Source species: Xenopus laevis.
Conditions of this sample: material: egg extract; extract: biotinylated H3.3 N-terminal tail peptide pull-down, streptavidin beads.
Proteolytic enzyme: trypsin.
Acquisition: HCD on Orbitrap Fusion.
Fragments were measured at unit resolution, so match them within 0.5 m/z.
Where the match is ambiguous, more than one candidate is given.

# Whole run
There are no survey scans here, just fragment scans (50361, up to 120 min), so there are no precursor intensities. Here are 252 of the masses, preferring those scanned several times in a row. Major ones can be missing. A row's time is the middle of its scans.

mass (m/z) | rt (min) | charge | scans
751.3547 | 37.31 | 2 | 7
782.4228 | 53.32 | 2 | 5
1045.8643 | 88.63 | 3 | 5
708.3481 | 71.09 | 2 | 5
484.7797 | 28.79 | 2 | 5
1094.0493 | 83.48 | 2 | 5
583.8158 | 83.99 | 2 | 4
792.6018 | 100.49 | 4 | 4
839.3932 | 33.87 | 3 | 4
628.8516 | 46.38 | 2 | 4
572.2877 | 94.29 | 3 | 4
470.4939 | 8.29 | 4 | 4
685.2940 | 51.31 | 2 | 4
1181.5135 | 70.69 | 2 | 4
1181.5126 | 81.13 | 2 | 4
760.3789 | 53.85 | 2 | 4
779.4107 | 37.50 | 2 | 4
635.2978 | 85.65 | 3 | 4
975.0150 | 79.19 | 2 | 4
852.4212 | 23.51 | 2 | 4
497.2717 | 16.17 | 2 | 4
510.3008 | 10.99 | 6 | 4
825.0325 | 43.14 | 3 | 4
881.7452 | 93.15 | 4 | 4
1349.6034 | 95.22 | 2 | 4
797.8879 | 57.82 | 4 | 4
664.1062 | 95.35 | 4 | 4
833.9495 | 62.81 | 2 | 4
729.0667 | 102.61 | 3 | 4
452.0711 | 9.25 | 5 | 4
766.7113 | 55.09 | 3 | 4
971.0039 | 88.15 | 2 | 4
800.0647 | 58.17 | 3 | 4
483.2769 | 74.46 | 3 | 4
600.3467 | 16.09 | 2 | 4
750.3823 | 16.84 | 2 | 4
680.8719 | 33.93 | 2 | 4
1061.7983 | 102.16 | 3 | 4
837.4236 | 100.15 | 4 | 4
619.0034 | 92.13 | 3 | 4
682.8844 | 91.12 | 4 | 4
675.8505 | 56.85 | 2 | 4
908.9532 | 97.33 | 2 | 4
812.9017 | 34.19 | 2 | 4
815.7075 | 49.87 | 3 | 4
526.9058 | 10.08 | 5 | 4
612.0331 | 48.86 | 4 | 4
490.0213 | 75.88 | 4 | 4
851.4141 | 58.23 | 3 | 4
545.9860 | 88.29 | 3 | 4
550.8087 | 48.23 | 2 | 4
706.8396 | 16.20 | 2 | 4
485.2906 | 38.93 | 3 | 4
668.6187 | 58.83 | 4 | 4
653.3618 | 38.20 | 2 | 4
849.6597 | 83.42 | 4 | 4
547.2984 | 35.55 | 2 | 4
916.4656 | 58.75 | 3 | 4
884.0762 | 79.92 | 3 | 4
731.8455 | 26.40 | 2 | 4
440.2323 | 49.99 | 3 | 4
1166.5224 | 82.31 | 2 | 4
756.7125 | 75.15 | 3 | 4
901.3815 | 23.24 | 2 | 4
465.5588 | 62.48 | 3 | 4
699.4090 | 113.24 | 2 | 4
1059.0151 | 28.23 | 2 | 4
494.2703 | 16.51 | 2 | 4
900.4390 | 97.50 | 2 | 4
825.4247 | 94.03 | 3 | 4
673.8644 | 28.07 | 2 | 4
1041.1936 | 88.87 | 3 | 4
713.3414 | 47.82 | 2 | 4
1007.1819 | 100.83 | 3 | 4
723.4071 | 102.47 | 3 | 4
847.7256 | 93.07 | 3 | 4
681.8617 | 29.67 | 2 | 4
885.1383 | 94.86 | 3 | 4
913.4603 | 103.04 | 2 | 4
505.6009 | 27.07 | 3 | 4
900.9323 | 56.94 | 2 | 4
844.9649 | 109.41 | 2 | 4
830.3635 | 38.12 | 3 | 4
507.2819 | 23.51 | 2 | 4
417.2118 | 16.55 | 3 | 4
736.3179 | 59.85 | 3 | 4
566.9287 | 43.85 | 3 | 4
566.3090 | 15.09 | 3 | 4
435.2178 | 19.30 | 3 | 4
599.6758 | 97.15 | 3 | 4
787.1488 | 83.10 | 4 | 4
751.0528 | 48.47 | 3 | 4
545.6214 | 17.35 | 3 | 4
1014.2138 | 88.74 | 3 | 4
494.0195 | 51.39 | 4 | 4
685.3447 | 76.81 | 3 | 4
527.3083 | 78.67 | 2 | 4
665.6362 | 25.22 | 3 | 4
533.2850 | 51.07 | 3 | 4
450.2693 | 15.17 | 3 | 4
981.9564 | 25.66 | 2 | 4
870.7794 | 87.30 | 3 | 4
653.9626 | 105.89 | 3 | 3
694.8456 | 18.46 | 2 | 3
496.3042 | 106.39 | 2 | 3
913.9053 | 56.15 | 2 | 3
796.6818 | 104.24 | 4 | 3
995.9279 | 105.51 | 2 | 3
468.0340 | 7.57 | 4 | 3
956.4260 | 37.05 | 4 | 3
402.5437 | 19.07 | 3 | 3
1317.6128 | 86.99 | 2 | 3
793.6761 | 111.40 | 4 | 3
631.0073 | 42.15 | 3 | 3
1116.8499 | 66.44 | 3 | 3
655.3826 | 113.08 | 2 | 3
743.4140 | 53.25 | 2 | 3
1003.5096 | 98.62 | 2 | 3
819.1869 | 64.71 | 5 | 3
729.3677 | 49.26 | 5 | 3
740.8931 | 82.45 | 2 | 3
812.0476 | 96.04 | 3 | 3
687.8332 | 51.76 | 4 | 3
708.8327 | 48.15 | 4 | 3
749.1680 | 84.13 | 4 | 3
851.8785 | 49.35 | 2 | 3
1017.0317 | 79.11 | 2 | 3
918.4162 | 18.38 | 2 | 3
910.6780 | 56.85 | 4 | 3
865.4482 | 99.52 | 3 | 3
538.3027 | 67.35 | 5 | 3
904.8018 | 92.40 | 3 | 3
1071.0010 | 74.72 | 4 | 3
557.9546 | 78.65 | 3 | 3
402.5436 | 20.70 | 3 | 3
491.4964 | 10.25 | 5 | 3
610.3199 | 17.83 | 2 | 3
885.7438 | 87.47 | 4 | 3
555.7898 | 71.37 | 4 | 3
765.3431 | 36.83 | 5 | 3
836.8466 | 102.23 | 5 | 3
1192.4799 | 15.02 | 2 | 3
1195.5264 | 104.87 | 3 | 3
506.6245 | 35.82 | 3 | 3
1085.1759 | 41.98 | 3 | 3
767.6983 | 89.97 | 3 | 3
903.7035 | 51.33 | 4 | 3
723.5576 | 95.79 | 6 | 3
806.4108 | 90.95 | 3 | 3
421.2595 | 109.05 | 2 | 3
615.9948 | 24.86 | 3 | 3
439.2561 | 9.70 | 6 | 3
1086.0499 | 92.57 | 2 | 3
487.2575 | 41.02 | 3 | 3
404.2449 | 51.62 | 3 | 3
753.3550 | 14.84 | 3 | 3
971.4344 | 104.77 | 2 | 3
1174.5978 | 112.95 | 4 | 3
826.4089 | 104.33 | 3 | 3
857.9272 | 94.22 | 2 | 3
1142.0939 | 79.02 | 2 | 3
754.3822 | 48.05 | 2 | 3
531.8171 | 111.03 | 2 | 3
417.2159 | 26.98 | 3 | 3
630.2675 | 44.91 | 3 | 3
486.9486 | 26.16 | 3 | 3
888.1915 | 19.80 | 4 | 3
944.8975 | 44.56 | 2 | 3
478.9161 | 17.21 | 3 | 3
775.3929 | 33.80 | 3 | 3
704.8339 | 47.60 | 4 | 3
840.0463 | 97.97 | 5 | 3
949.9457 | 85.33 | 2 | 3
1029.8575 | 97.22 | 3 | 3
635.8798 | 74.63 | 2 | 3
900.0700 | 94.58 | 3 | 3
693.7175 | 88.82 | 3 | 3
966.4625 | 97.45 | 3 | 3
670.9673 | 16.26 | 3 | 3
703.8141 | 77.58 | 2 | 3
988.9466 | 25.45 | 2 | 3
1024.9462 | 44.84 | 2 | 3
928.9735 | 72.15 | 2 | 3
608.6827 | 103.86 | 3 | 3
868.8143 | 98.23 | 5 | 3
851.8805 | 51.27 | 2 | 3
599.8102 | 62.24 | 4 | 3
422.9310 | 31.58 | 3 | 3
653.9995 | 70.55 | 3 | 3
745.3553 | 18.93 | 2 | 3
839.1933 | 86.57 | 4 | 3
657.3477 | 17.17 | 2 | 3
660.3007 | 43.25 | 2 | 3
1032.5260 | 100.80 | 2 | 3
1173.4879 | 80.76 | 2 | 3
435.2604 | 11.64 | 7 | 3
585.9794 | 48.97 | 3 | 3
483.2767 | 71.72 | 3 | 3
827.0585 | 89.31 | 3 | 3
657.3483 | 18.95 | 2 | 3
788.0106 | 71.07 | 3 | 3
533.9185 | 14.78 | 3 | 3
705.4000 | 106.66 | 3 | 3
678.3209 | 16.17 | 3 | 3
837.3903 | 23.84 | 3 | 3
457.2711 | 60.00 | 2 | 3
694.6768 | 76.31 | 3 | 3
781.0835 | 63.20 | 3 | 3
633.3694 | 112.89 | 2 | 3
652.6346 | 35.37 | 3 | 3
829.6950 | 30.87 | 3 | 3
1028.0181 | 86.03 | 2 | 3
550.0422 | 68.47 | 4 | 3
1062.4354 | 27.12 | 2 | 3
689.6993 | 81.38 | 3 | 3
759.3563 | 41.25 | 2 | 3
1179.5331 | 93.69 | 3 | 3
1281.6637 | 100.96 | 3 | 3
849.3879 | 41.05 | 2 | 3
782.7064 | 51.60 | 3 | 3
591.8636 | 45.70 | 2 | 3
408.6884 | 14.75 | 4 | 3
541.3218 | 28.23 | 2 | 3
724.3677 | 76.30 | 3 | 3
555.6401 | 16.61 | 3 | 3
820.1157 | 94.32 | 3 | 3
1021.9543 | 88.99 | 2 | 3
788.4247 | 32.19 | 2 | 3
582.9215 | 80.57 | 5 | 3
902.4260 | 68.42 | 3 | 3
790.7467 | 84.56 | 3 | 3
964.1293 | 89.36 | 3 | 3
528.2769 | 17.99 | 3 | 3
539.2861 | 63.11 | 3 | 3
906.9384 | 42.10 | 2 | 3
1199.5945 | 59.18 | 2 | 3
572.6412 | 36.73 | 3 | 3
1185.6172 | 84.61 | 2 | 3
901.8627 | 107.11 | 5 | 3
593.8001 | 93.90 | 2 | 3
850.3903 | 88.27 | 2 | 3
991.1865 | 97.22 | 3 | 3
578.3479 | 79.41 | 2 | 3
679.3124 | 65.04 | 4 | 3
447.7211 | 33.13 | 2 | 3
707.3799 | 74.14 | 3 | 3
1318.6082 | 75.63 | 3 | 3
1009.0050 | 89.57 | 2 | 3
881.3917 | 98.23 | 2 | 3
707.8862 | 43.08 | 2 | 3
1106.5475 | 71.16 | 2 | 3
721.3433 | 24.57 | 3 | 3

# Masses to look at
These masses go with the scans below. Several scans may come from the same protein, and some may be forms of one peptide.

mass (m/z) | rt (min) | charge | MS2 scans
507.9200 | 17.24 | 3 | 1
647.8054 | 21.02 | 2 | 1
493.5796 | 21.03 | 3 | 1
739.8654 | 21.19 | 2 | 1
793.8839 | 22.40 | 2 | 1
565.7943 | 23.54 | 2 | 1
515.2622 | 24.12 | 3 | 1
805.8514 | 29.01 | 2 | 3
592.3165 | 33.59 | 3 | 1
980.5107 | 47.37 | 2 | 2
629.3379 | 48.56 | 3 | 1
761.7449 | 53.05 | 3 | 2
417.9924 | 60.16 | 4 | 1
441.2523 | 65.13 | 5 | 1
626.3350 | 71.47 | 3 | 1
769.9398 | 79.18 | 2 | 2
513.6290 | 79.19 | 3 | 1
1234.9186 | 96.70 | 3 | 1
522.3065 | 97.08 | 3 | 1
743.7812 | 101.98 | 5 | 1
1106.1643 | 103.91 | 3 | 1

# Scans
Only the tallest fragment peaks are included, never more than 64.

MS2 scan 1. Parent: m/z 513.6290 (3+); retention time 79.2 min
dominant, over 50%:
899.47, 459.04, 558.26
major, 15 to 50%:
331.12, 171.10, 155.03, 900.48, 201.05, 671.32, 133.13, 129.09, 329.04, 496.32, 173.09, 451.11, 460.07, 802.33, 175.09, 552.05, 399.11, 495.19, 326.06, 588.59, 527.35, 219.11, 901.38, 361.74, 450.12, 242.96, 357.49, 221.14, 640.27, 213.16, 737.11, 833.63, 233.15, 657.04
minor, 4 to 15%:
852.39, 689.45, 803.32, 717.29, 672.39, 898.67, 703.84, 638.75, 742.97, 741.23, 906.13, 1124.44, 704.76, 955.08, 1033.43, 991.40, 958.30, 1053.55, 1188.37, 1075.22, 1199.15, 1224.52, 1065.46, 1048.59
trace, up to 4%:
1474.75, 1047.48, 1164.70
Peptide matches:
* VVAEQIPMLVQGVR | high
From: Talin-1 (XELAEV_18004235mg, A0A974GZT7)
Labelled peaks:
y_8	899.47
y_4	459.04
y_5	558.26
y_3	331.12
a_2	171.10
y_8+i	900.48
y_6	671.32
y_4+i	460.07
y_7	802.33
y_1	175.09
b_4	399.11
b_5	527.35
y_8^2	450.12
b_6	640.27
y_7+i	803.32
y_6+i	672.39

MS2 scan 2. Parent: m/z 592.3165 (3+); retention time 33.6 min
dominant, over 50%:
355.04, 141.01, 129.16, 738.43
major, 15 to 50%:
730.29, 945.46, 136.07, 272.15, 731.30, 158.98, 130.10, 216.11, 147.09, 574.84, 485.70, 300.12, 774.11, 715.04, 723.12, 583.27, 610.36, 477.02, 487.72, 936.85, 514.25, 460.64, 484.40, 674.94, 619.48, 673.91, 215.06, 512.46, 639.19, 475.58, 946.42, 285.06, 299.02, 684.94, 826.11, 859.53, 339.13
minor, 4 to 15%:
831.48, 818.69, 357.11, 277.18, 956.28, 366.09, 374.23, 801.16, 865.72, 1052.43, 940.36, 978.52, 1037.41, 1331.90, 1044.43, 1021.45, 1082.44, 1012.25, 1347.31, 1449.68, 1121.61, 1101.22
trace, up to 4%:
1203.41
Peptide matches:
* LWETSNVSKPSATNLK | high
From: Apoptotic protease-activating factor 1 (apaf1.L, Q6GNU6)
Labelled peaks:
y_1-H2O	129.16
y_14^2	738.43
y_7	730.29
y_9	945.46
a_2	272.15
immonium W	158.98
y_1	147.09
b_2	300.12
y_13^2	673.91
b_3^2	215.06
y_9+i	946.42
y_15^2	831.48
b_6^2 or y_7^2	366.09
y_3	374.23
y_10	1044.43

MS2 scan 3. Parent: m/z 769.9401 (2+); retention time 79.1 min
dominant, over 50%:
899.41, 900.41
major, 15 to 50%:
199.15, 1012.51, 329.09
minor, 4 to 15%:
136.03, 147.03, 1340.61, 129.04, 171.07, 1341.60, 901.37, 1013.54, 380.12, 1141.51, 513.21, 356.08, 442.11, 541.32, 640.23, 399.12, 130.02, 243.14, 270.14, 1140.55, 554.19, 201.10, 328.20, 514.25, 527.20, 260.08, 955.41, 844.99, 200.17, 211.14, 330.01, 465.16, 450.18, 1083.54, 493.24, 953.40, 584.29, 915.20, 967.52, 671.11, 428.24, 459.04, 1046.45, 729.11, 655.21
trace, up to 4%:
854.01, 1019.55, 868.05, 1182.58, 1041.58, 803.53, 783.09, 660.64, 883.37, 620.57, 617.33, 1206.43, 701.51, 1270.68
The same neutral mass as scan 1, at another charge and at about the same time. The peaks in common include scan 1's b_4, b_5, b_6, y_4, y_8 and y_8^2.
Peptide matches:
* VVAEQIPMLVQGVR | high
From: Talin-1 (XELAEV_18004235mg, A0A974GZT7)
Labelled peaks:
y_8	899.41
y_8+i	900.41
b_2	199.15
y_9	1012.51
y_12	1340.61
a_2	171.07
y_12+i	1341.60
y_9+i	1013.54
y_4-NH3	442.11
b_6	640.23
b_4	399.12
b_3	270.14
y_10	1140.55
b_5	527.20
y_8^2	450.18
y_4	459.04

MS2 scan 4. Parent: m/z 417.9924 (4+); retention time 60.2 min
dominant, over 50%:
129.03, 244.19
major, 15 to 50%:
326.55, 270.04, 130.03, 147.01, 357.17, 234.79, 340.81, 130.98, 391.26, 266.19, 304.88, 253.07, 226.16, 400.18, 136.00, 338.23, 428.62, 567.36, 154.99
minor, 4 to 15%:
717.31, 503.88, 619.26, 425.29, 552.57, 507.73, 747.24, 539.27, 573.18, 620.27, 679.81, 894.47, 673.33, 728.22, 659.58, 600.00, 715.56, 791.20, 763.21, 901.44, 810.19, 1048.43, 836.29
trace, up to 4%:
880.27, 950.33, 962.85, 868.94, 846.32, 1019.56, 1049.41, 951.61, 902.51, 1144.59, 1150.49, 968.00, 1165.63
Peptide matches:
* HKPGFLELKDFLPK | high
From: Talin-1 (XELAEV_18004235mg, A0A974GZT7)
Labelled peaks:
y_1-H2O	129.03
y_2	244.19
y_1	147.01
y_3	357.17
b_6^2	340.81
b_2	266.19
y_2-H2O	226.16
b_5	567.36
y_5	619.26
y_6	747.24
a_5	539.27
b_10	1165.63

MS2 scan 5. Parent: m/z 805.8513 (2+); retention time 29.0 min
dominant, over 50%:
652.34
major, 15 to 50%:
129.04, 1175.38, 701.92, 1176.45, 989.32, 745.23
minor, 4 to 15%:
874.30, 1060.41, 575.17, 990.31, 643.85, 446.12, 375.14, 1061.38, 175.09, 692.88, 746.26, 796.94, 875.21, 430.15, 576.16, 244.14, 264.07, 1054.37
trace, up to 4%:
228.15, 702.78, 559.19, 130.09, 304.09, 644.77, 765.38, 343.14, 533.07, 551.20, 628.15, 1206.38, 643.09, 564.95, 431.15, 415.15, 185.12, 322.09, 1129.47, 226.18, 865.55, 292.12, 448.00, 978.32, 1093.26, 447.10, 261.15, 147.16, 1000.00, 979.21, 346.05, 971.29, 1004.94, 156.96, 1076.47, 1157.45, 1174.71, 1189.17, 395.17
Peptide matches:
* KYRCTDCDYTTNK | high
From: Zinc finger Y-chromosomal protein 1 (zfy1, Q01611)
Labelled peaks:
b_5	652.34
y_1-H2O	129.04
y_9	1060.41
b_9^2	575.17
y_4-NH3	446.12
y_9+i	1061.38
parent-H2O^2	796.94
b_3-H2O	430.15
y_2-NH3	244.14
a_2	264.07
b_4	551.20
b_2	292.12
y_4-NH3+i	447.10
y_2	261.15
y_1	147.16

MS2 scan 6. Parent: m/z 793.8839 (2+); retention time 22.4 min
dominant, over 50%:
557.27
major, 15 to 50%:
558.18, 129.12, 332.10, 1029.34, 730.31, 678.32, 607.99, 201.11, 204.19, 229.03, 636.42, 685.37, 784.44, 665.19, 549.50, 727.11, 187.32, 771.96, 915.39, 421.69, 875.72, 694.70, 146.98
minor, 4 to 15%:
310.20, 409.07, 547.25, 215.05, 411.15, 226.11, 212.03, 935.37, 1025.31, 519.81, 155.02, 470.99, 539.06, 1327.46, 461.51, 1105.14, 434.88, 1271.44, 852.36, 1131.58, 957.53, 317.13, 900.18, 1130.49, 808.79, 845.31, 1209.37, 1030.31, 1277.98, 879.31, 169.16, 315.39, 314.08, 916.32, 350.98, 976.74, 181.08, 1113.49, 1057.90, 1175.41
Peptide matches:
* VENNTNMNLPQQGK | high
From: Nuclear receptor coactivator (LOC108701773, A0A8J1LU14)
Labelled peaks:
y_5	557.27
y_1-H2O	129.12
y_3	332.10
y_9	1029.34
a_2	201.11
y_2	204.19
b_2	229.03
y_7	784.44
y_8	915.39
y_1	146.98
b_8-NH3	900.18
y_10	1130.49
y_3-H2O	314.08
y_8+i	916.32
y_10-NH3	1113.49

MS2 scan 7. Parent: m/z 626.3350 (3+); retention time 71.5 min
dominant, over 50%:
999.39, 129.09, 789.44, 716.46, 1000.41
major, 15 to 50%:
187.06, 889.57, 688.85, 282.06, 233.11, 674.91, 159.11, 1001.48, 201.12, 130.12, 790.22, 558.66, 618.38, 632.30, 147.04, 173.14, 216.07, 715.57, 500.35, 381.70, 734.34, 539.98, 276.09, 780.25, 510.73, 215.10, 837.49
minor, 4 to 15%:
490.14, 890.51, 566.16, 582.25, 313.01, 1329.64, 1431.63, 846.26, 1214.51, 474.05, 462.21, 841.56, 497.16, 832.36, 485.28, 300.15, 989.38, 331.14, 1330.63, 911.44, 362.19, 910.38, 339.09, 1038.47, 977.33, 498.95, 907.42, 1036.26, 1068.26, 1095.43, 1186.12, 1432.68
Peptide matches:
* VSLFTDSKPLGLEDVEK | high
From: Bms1-type G domain-containing protein (XELAEV_18034964mg, A0A974CG44)
Labelled peaks:
y_9	999.39
y_1-H2O	129.09
y_7 or y_14^2	789.44
y_9+i	1000.41
b_2	187.06
y_16^2	889.57
b_3-H2O	282.06
a_2	159.11
y_1	147.04
y_9^2	500.35
y_2	276.09
y_4	490.14
y_12	1329.64
y_15^2	846.26
y_11	1214.51
b_3	300.15
y_12+i	1330.63

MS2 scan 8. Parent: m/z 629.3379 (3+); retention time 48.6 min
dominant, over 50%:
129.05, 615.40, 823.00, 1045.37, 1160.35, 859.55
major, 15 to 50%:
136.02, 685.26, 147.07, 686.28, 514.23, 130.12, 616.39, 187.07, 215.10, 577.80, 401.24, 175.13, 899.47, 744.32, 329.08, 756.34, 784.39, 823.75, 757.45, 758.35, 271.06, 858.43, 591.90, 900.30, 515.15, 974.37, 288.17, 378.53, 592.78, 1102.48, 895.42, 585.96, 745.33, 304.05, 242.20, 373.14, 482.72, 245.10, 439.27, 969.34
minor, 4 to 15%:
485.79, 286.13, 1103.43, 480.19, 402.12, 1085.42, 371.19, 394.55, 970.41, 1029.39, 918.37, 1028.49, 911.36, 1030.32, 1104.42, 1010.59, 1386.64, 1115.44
Peptide matches:
* TLREQGVDENETLLLR | high
From: Talin-1 (XELAEV_18004235mg, A0A974GZT7)
Labelled peaks:
y_5	615.40
b_6	685.26
y_4	514.23
y_5+i	616.39
a_2	187.07
b_2	215.10
y_3	401.24
y_1	175.13
b_8	899.47
y_6	744.32
b_7	784.39
y_2-NH3	271.06
y_7	858.43
y_2	288.17
y_9	1102.48
y_9+i	1103.43
b_3	371.19
b_9	1028.49
y_12	1386.64

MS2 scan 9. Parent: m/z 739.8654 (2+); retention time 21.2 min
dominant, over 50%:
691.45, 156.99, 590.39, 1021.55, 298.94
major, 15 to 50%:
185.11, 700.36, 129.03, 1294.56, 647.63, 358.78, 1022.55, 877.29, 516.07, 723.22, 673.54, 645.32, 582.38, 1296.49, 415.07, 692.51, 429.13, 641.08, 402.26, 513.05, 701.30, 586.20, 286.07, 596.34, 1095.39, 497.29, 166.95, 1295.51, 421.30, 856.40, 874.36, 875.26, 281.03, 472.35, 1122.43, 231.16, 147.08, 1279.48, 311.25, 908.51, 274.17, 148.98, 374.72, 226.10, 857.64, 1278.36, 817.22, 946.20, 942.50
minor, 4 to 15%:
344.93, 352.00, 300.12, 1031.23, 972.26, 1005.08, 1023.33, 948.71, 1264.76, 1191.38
Peptide matches:
* ALDGTFNDENRVK | high
From: Talin-1 (XELAEV_18004235mg, A0A974GZT7)
Labelled peaks:
a_2	156.99
y_10^2	590.39
y_8	1021.55
b_2	185.11
y_1-H2O	129.03
y_11	1294.56
y_11^2	647.63
y_8+i	1022.55
y_5	645.32
y_3	402.26
y_11+i	1295.51
y_7-H2O	856.40
y_7	874.36
y_9	1122.43
y_1	147.08
b_8-NH3	817.22
b_3	300.12

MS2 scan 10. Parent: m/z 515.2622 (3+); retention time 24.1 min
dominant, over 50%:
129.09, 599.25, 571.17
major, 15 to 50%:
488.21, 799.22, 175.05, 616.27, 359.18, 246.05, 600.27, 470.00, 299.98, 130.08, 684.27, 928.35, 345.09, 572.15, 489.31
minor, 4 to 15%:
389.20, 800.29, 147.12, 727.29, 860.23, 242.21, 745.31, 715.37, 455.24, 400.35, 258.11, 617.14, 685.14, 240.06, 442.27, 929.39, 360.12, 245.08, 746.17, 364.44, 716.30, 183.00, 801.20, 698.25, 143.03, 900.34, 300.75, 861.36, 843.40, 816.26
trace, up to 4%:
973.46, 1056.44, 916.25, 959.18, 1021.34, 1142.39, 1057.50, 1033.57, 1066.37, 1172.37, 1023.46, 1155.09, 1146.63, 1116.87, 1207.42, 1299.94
Peptide matches:
* TSRPEIDEQELAR | high
From: AP-3 complex subunit delta-1 (ap3d1.L, A0A1L8HWU3)
Labelled peaks:
y_5-NH3	599.25
b_5	571.17
y_4	488.21
b_7	799.22
y_1	175.05
y_5	616.27
y_3	359.18
y_2	246.05
b_6	684.27
b_8	928.35
b_3	345.09
b_5+i	572.15
y_4+i	489.31
b_7+i	800.29
y_6-H2O	727.29
y_7	860.23
y_6	745.31
b_7^2	400.35
y_5+i	617.14
b_4	442.27
b_8+i	929.39
y_3+i	360.12
a_8	900.34
y_7+i	861.36
y_8	973.46
b_9	1056.44
b_9+i	1057.50

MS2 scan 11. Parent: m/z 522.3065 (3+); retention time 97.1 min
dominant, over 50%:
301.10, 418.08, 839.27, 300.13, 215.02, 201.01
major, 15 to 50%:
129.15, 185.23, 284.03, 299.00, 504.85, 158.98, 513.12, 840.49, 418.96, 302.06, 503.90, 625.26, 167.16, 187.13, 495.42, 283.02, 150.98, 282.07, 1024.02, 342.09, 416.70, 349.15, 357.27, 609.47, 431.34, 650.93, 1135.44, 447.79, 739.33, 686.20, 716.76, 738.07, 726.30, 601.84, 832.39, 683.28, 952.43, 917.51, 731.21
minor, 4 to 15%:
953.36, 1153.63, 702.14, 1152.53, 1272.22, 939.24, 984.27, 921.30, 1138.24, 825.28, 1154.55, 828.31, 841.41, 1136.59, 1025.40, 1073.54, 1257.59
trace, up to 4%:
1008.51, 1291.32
Peptide matches:
* ISVLEALTLLNNHK | high
From: NADH dehydrogenase [ubiquinone] 1 alpha subcomplex assembly factor 4 (MGC130934, Q3KQ61)
Labelled peaks:
y_7	839.27
b_3	300.13
b_2	201.01
y_2	284.03
y_5	625.26
b_3-H2O	282.07
y_9^3	342.09
b_7 or y_13^2	726.30
y_12^2	683.28
y_8	952.43
y_10	1152.53

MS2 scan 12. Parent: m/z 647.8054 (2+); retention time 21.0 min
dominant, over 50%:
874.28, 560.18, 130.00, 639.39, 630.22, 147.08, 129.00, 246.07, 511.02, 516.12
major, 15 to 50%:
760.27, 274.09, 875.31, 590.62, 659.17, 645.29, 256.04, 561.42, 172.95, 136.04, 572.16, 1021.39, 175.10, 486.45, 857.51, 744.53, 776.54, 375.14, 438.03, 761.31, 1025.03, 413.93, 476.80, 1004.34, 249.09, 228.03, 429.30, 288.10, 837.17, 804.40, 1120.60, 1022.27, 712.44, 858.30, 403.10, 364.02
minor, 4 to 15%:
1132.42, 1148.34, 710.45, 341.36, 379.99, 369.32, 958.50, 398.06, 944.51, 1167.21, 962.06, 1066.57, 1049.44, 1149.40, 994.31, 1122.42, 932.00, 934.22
Against scan 9, this peptide measures about 184.12 Da lighter. The peaks in common include that scan's y_1, y_5, y_7, y_8 and y_9.
Peptide matches:
* DGTFNDENRVK | high
From: Talin-1 (XELAEV_18004235mg, A0A974GZT7)
Labelled peaks:
y_7	874.28
y_1-NH3	130.00
y_1	147.08
y_1-H2O	129.00
y_2	246.07
y_8^2	511.02
y_4	516.12
y_6	760.27
b_3	274.09
y_7+i	875.31
y_5	645.29
b_3-H2O	256.04
b_2	172.95
y_8	1021.39
y_6+i	761.31
y_8-NH3	1004.34
y_2-H2O	228.03
y_8+i	1022.27
b_4-H2O	403.10
b_10	1148.34
b_9	1049.44
b_10+i	1149.40
y_9	1122.42

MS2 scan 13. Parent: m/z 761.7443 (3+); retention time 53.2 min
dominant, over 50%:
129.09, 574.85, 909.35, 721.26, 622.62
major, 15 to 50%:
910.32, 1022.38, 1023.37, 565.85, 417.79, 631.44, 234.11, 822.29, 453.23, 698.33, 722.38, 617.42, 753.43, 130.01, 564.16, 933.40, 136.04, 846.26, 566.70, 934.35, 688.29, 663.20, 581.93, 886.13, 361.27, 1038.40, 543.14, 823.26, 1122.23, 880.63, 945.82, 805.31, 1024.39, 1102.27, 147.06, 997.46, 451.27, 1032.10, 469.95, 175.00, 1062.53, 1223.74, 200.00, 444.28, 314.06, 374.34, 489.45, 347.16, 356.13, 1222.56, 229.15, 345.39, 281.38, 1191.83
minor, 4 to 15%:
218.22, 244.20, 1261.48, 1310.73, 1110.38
Peptide matches:
* AAKPSHELVQSLISTSATIDSK | high
From: Bms1-type G domain-containing protein (XELAEV_18034964mg, A0A974CG44)
Labelled peaks:
y_1-H2O	129.09
b_11^2	574.85
y_9	909.35
y_7 or b_7	721.26
y_9+i	910.32
y_10	1022.38
b_11-H2O^2	565.85
b_8^2	417.79
b_12^2	631.44
y_2	234.11
y_8	822.29
b_9	933.40
b_3^2	136.04
y_16^2	846.26
b_13^2	688.29
b_7^2 or y_7^2	361.27
y_8+i	823.26
y_8-NH3	805.31
y_1	147.06
y_3^2	175.00
y_12	1222.56
b_12	1261.48

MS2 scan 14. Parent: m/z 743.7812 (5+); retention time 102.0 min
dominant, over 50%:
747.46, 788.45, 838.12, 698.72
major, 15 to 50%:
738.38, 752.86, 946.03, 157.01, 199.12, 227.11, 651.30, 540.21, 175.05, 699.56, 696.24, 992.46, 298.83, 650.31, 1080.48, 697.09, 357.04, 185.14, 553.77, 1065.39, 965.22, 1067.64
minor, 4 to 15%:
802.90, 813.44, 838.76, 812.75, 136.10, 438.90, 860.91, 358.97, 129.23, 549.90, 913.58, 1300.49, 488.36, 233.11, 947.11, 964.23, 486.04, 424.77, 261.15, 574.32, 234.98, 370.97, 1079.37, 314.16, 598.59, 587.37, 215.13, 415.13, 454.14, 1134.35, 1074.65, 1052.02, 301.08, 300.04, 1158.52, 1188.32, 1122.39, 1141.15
Peptide matches:
* ALEATIEHIRQELAVFSSPEPPPHTSTPEDFIR | high
From: Talin-1 (XELAEV_18004235mg, A0A974GZT7)
Labelled peaks:
y_13^2	747.46
b_14^2	788.45
b_15^2	838.12
b_19^3 or y_12^2	698.72
b_13^2	752.86
b_17-H2O^2	946.03
a_2 or y_1-H2O	157.01
y_1	175.05
b_12^2	696.24
y_11^2	650.31
b_2	185.14
y_9	1065.39
y_8	964.23
b_5	486.04
b_3	314.16

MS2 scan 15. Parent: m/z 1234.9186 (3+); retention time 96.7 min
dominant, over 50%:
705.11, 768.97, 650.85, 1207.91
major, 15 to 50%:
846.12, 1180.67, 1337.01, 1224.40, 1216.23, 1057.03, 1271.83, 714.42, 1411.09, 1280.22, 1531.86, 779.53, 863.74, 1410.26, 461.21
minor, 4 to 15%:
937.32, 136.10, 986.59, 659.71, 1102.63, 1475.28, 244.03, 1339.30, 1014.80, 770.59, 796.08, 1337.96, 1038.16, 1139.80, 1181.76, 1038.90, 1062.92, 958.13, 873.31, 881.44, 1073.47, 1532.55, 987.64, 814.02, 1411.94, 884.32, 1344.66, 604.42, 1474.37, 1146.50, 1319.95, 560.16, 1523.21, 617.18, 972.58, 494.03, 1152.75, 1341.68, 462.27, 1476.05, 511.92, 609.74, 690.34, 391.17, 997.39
Peptide matches:
* YSQDFNEFLQAGVEMAGQSQNKEDQAQVVSNLK | high
From: Talin-1 (XELAEV_18004235mg, A0A974GZT7)
Labelled peaks:
y_22^2	1180.67
y_25^2	1337.01
y_23^2	1216.23
y_24^2	1280.22
y_28^2	1531.86
y_26^2	1410.26
y_4	461.21
y_17^2	937.32
immonium Y	136.10
y_9	986.59
y_20^2	1102.63
y_19^2	1038.16
y_9+i	987.64
b_7	884.32
y_5	560.16
y_18^2	972.58
y_12-NH3	1341.68

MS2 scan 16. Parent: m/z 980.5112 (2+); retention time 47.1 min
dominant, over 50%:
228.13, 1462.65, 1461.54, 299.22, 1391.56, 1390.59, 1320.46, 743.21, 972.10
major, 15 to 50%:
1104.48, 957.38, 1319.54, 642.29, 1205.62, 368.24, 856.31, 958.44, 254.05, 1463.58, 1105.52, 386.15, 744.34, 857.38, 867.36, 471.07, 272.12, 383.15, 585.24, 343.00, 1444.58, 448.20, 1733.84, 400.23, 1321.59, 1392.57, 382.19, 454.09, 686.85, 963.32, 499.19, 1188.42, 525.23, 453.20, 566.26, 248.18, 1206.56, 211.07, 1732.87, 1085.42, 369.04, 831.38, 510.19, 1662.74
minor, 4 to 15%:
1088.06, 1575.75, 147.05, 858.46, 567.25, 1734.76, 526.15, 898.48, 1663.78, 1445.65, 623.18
Peptide matches:
* VQASLAANTFTITGHAETK | high
From: Transcription factor BTF3 (XELAEV_18008152mg, A0A974E2H6)
Labelled peaks:
b_2	228.13
y_14+i	1462.65
y_14	1461.54
b_3	299.22
y_13+i	1391.56
y_13	1390.59
y_7	743.21
y_10	1104.48
y_9	957.38
y_12	1319.54
y_6	642.29
y_11	1205.62
y_8 or b_9	856.31
y_10+i	1105.52
b_4	386.15
y_7+i	744.34
y_17^2	867.36
y_5	585.24
y_14-NH3	1444.58
y_4	448.20
y_13-H2O^2	686.85
b_5	499.19
y_11-NH3	1188.42
y_2	248.18
y_11+i	1206.56
b_2-NH3	211.07
y_17	1732.87
y_16^2	831.38
y_1	147.05
y_14-NH3+i	1445.65
b_7-H2O	623.18

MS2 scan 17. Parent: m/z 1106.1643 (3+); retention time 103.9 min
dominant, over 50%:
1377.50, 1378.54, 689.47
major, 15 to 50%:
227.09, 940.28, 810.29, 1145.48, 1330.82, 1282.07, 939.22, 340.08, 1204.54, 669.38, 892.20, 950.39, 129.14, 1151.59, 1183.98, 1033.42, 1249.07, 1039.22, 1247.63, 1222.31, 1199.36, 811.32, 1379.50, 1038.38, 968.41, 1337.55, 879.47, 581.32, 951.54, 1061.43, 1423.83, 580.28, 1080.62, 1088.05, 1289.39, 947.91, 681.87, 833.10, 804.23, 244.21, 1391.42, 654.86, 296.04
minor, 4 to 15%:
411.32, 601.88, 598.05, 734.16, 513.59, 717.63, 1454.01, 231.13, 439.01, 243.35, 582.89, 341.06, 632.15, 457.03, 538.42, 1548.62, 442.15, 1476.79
Peptide matches:
* (pyro)-QSVDGKAPLASGEEEDDEVPELVENFDEASK | fairly high
From: Transcription factor BTF3 (XELAEV_18008152mg, A0A974E2H6)
Labelled peaks:
y_12	1377.50
y_12+i	1378.54
y_12^2	689.47
y_7	810.29
y_8	939.22
b_7	669.38
b_10	950.39
y_10	1151.59
y_21^2	1183.98
y_9	1038.38
b_9	879.47
b_10+i	951.54
b_6-H2O	580.28
b_6	598.05
a_5	442.15
y_13	1476.79

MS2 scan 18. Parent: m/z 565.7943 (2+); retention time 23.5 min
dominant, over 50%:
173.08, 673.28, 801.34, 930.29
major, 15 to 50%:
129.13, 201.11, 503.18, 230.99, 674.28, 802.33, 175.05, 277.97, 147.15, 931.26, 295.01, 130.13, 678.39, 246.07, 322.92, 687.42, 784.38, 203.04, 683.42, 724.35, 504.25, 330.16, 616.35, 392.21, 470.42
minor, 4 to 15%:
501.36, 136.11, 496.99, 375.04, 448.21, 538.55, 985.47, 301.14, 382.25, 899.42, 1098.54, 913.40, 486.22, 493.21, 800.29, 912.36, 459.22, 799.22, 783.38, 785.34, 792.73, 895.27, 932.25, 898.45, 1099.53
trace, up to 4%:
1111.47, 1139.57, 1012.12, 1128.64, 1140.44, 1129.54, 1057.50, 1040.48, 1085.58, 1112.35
Peptide matches:
* SLEQGLQEAR | high
From: Talin-1 (XELAEV_18004235mg, A0A974GZT7)
Labelled peaks:
a_2	173.08
y_6	673.28
y_7	801.34
y_8	930.29
b_2	201.11
y_4	503.18
y_6+i	674.28
y_7+i	802.33
y_1	175.05
y_8+i	931.26
y_2	246.07
b_3	330.16
y_5	616.35
y_3	375.04
y_8-NH3	913.40
y_4-NH3	486.22
y_8-H2O	912.36
y_7-H2O	783.38

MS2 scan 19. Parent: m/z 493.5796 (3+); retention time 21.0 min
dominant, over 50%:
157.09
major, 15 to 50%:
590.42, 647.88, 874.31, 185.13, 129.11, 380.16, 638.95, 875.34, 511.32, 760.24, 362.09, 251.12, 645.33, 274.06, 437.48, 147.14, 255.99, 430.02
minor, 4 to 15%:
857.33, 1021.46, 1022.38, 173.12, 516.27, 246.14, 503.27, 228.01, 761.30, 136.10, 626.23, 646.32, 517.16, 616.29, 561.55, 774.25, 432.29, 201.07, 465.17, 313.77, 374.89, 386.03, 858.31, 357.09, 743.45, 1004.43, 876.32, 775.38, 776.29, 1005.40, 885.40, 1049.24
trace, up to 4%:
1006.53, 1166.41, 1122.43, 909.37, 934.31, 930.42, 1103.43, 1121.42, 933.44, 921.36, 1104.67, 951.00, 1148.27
The same neutral mass as scan 9, in a different charge state and at about the same time. The peaks in common include scan 9's b_2, y_1, y_5, y_7, y_8, y_9, y_10^2 and y_11^2.
Peptide matches:
* ALDGTFNDENRVK | high
From: Talin-1 (XELAEV_18004235mg, A0A974GZT7)
Labelled peaks:
a_2	157.09
y_10^2	590.42
y_11^2	647.88
y_7	874.31
b_2	185.13
y_1-H2O	129.11
y_11-H2O^2	638.95
y_7+i	875.34
y_8^2	511.32
y_6	760.24
y_5	645.33
y_1	147.14
y_7-NH3	857.33
y_8	1021.46
y_4	516.27
y_2	246.14
y_6+i	761.30
y_9^2	561.55
y_11^3	432.29
y_9^3	374.89
y_7-NH3+i	858.31
b_4	357.09
y_8-NH3	1004.43
y_8-NH3+i	1005.40
y_9	1122.43

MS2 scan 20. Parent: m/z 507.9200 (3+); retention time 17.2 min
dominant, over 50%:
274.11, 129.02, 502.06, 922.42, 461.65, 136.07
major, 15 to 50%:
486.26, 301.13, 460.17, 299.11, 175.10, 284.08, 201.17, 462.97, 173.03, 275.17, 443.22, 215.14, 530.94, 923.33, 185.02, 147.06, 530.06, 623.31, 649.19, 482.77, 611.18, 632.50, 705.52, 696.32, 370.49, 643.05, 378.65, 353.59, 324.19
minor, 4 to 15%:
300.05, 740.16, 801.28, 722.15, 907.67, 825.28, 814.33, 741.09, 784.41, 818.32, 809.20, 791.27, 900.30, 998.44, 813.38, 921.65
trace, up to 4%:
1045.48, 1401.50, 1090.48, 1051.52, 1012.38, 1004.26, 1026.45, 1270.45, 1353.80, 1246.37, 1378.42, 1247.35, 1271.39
Peptide matches:
* EAVYHPEVHADVR | high
From: Talin-1 (XELAEV_18004235mg, A0A974GZT7)
Labelled peaks:
y_2	274.11
parent-H2O^3	502.06
y_8	922.42
y_8^2	461.65
immonium Y	136.07
b_5^2	301.13
y_4	460.17
y_5^2	299.11
y_1	175.10
b_2	201.17
a_2	173.03
y_4-NH3	443.22
y_8+i	923.33
y_9^2	530.06
y_6	696.32
b_10^3	378.65
y_7	825.28

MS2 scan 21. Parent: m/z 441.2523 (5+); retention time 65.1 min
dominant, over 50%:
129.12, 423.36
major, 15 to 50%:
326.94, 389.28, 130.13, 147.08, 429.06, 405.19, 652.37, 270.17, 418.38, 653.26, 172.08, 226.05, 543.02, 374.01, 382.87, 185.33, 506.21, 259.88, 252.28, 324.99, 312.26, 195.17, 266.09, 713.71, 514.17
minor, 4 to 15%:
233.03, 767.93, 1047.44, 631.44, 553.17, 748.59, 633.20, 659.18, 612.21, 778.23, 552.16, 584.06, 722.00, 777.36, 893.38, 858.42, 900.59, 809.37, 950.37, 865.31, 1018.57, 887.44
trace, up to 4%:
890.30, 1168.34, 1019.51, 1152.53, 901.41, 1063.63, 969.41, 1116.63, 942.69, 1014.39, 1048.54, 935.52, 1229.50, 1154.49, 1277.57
Relative to scan 4, the neutral mass is about 533.28 Da heavier. Shared peaks include that scan's b_2 and y_1. Moved by the same mass: scan 4's y_2 to 777.36 (y_6 here), y_5 to 1152.53 (y_9 here).
Peptide matches:
* HKPGFLELKDFLPKEYIK | high
From: Talin-1 (XELAEV_18004235mg, A0A974GZT7)
Labelled peaks:
y_1-H2O	129.12
y_3	423.36
y_6^2 or b_10^3	389.28
y_1	147.08
b_7^2 or y_3-H2O	405.19
a_6	652.37
b_2	266.09
b_12^2	713.71
y_4	552.16
y_6	777.36
b_7	809.37
y_9	1152.53
y_16^2	969.41

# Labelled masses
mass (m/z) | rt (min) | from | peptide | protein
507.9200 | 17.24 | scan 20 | EAVYHPEVHADVR | Talin-1 (A0A974GZT7)
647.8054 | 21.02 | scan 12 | DGTFNDENRVK | Talin-1 (A0A974GZT7)
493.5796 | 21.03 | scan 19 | ALDGTFNDENRVK | Talin-1 (A0A974GZT7)
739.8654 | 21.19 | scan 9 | ALDGTFNDENRVK | Talin-1 (A0A974GZT7)
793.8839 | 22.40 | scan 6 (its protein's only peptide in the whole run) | VENNTNMNLPQQGK | Nuclear receptor coactivator (A0A8J1LU14) (rests on one peptide)
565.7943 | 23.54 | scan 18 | SLEQGLQEAR | Talin-1 (A0A974GZT7)
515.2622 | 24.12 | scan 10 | TSRPEIDEQELAR | ap3d1.L
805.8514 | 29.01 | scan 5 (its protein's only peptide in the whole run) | KYRCTDCDYTTNK | zfy1 (rests on one peptide)
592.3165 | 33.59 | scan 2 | LWETSNVSKPSATNLK | apaf1.L
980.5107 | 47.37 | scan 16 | VQASLAANTFTITGHAETK | Transcription factor BTF3 (A0A974E2H6)
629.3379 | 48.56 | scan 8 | TLREQGVDENETLLLR | Talin-1 (A0A974GZT7)
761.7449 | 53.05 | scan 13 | AAKPSHELVQSLISTSATIDSK | Bms1-type G domain-containing protein (A0A974CG44)
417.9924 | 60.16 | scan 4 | HKPGFLELKDFLPK | Talin-1 (A0A974GZT7)
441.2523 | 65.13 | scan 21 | HKPGFLELKDFLPKEYIK | Talin-1 (A0A974GZT7)
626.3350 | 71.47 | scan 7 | VSLFTDSKPLGLEDVEK | Bms1-type G domain-containing protein (A0A974CG44)
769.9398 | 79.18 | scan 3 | VVAEQIPMLVQGVR | Talin-1 (A0A974GZT7)
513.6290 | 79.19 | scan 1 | VVAEQIPMLVQGVR | Talin-1 (A0A974GZT7)
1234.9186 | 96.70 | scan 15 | YSQDFNEFLQAGVEMAGQSQNKEDQAQVVSNLK | Talin-1 (A0A974GZT7)
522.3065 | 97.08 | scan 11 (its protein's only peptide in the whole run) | ISVLEALTLLNNHK | NADH dehydrogenase [ubiquinone] 1 alpha subcomplex assembly factor 4 (Q3KQ61) (rests on one peptide)
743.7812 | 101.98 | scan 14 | ALEATIEHIRQELAVFSSPEPPPHTSTPEDFIR | Talin-1 (A0A974GZT7)
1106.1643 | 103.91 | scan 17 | (pyro)-QSVDGKAPLASGEEEDDEVPELVENFDEASK | Transcription factor BTF3 (A0A974E2H6)

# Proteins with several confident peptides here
- Scans 1, 3, 4, 8, 9, 12, 14, 15, 18, 19, 20 and 21: 10 peptides of Talin-1 (XELAEV_18004235mg, A0A974GZT7). These scans cover residues 251-266, 327-344, 1029-1042, 1130-1139, 1345-1377, 1616-1628, 2216-2248 and 2292-2304 of its 2612 residues.
- Scans 7 and 13: 2 peptides of Bms1-type G domain-containing protein (XELAEV_18034964mg, A0A974CG44). These scans cover residues 368-389 and 395-411 of its 1285 residues.
- Scans 16 and 17: 2 peptides of Transcription factor BTF3 (XELAEV_18008152mg, A0A974E2H6). These scans cover residues 156-174 and 205-235 of its 239 residues.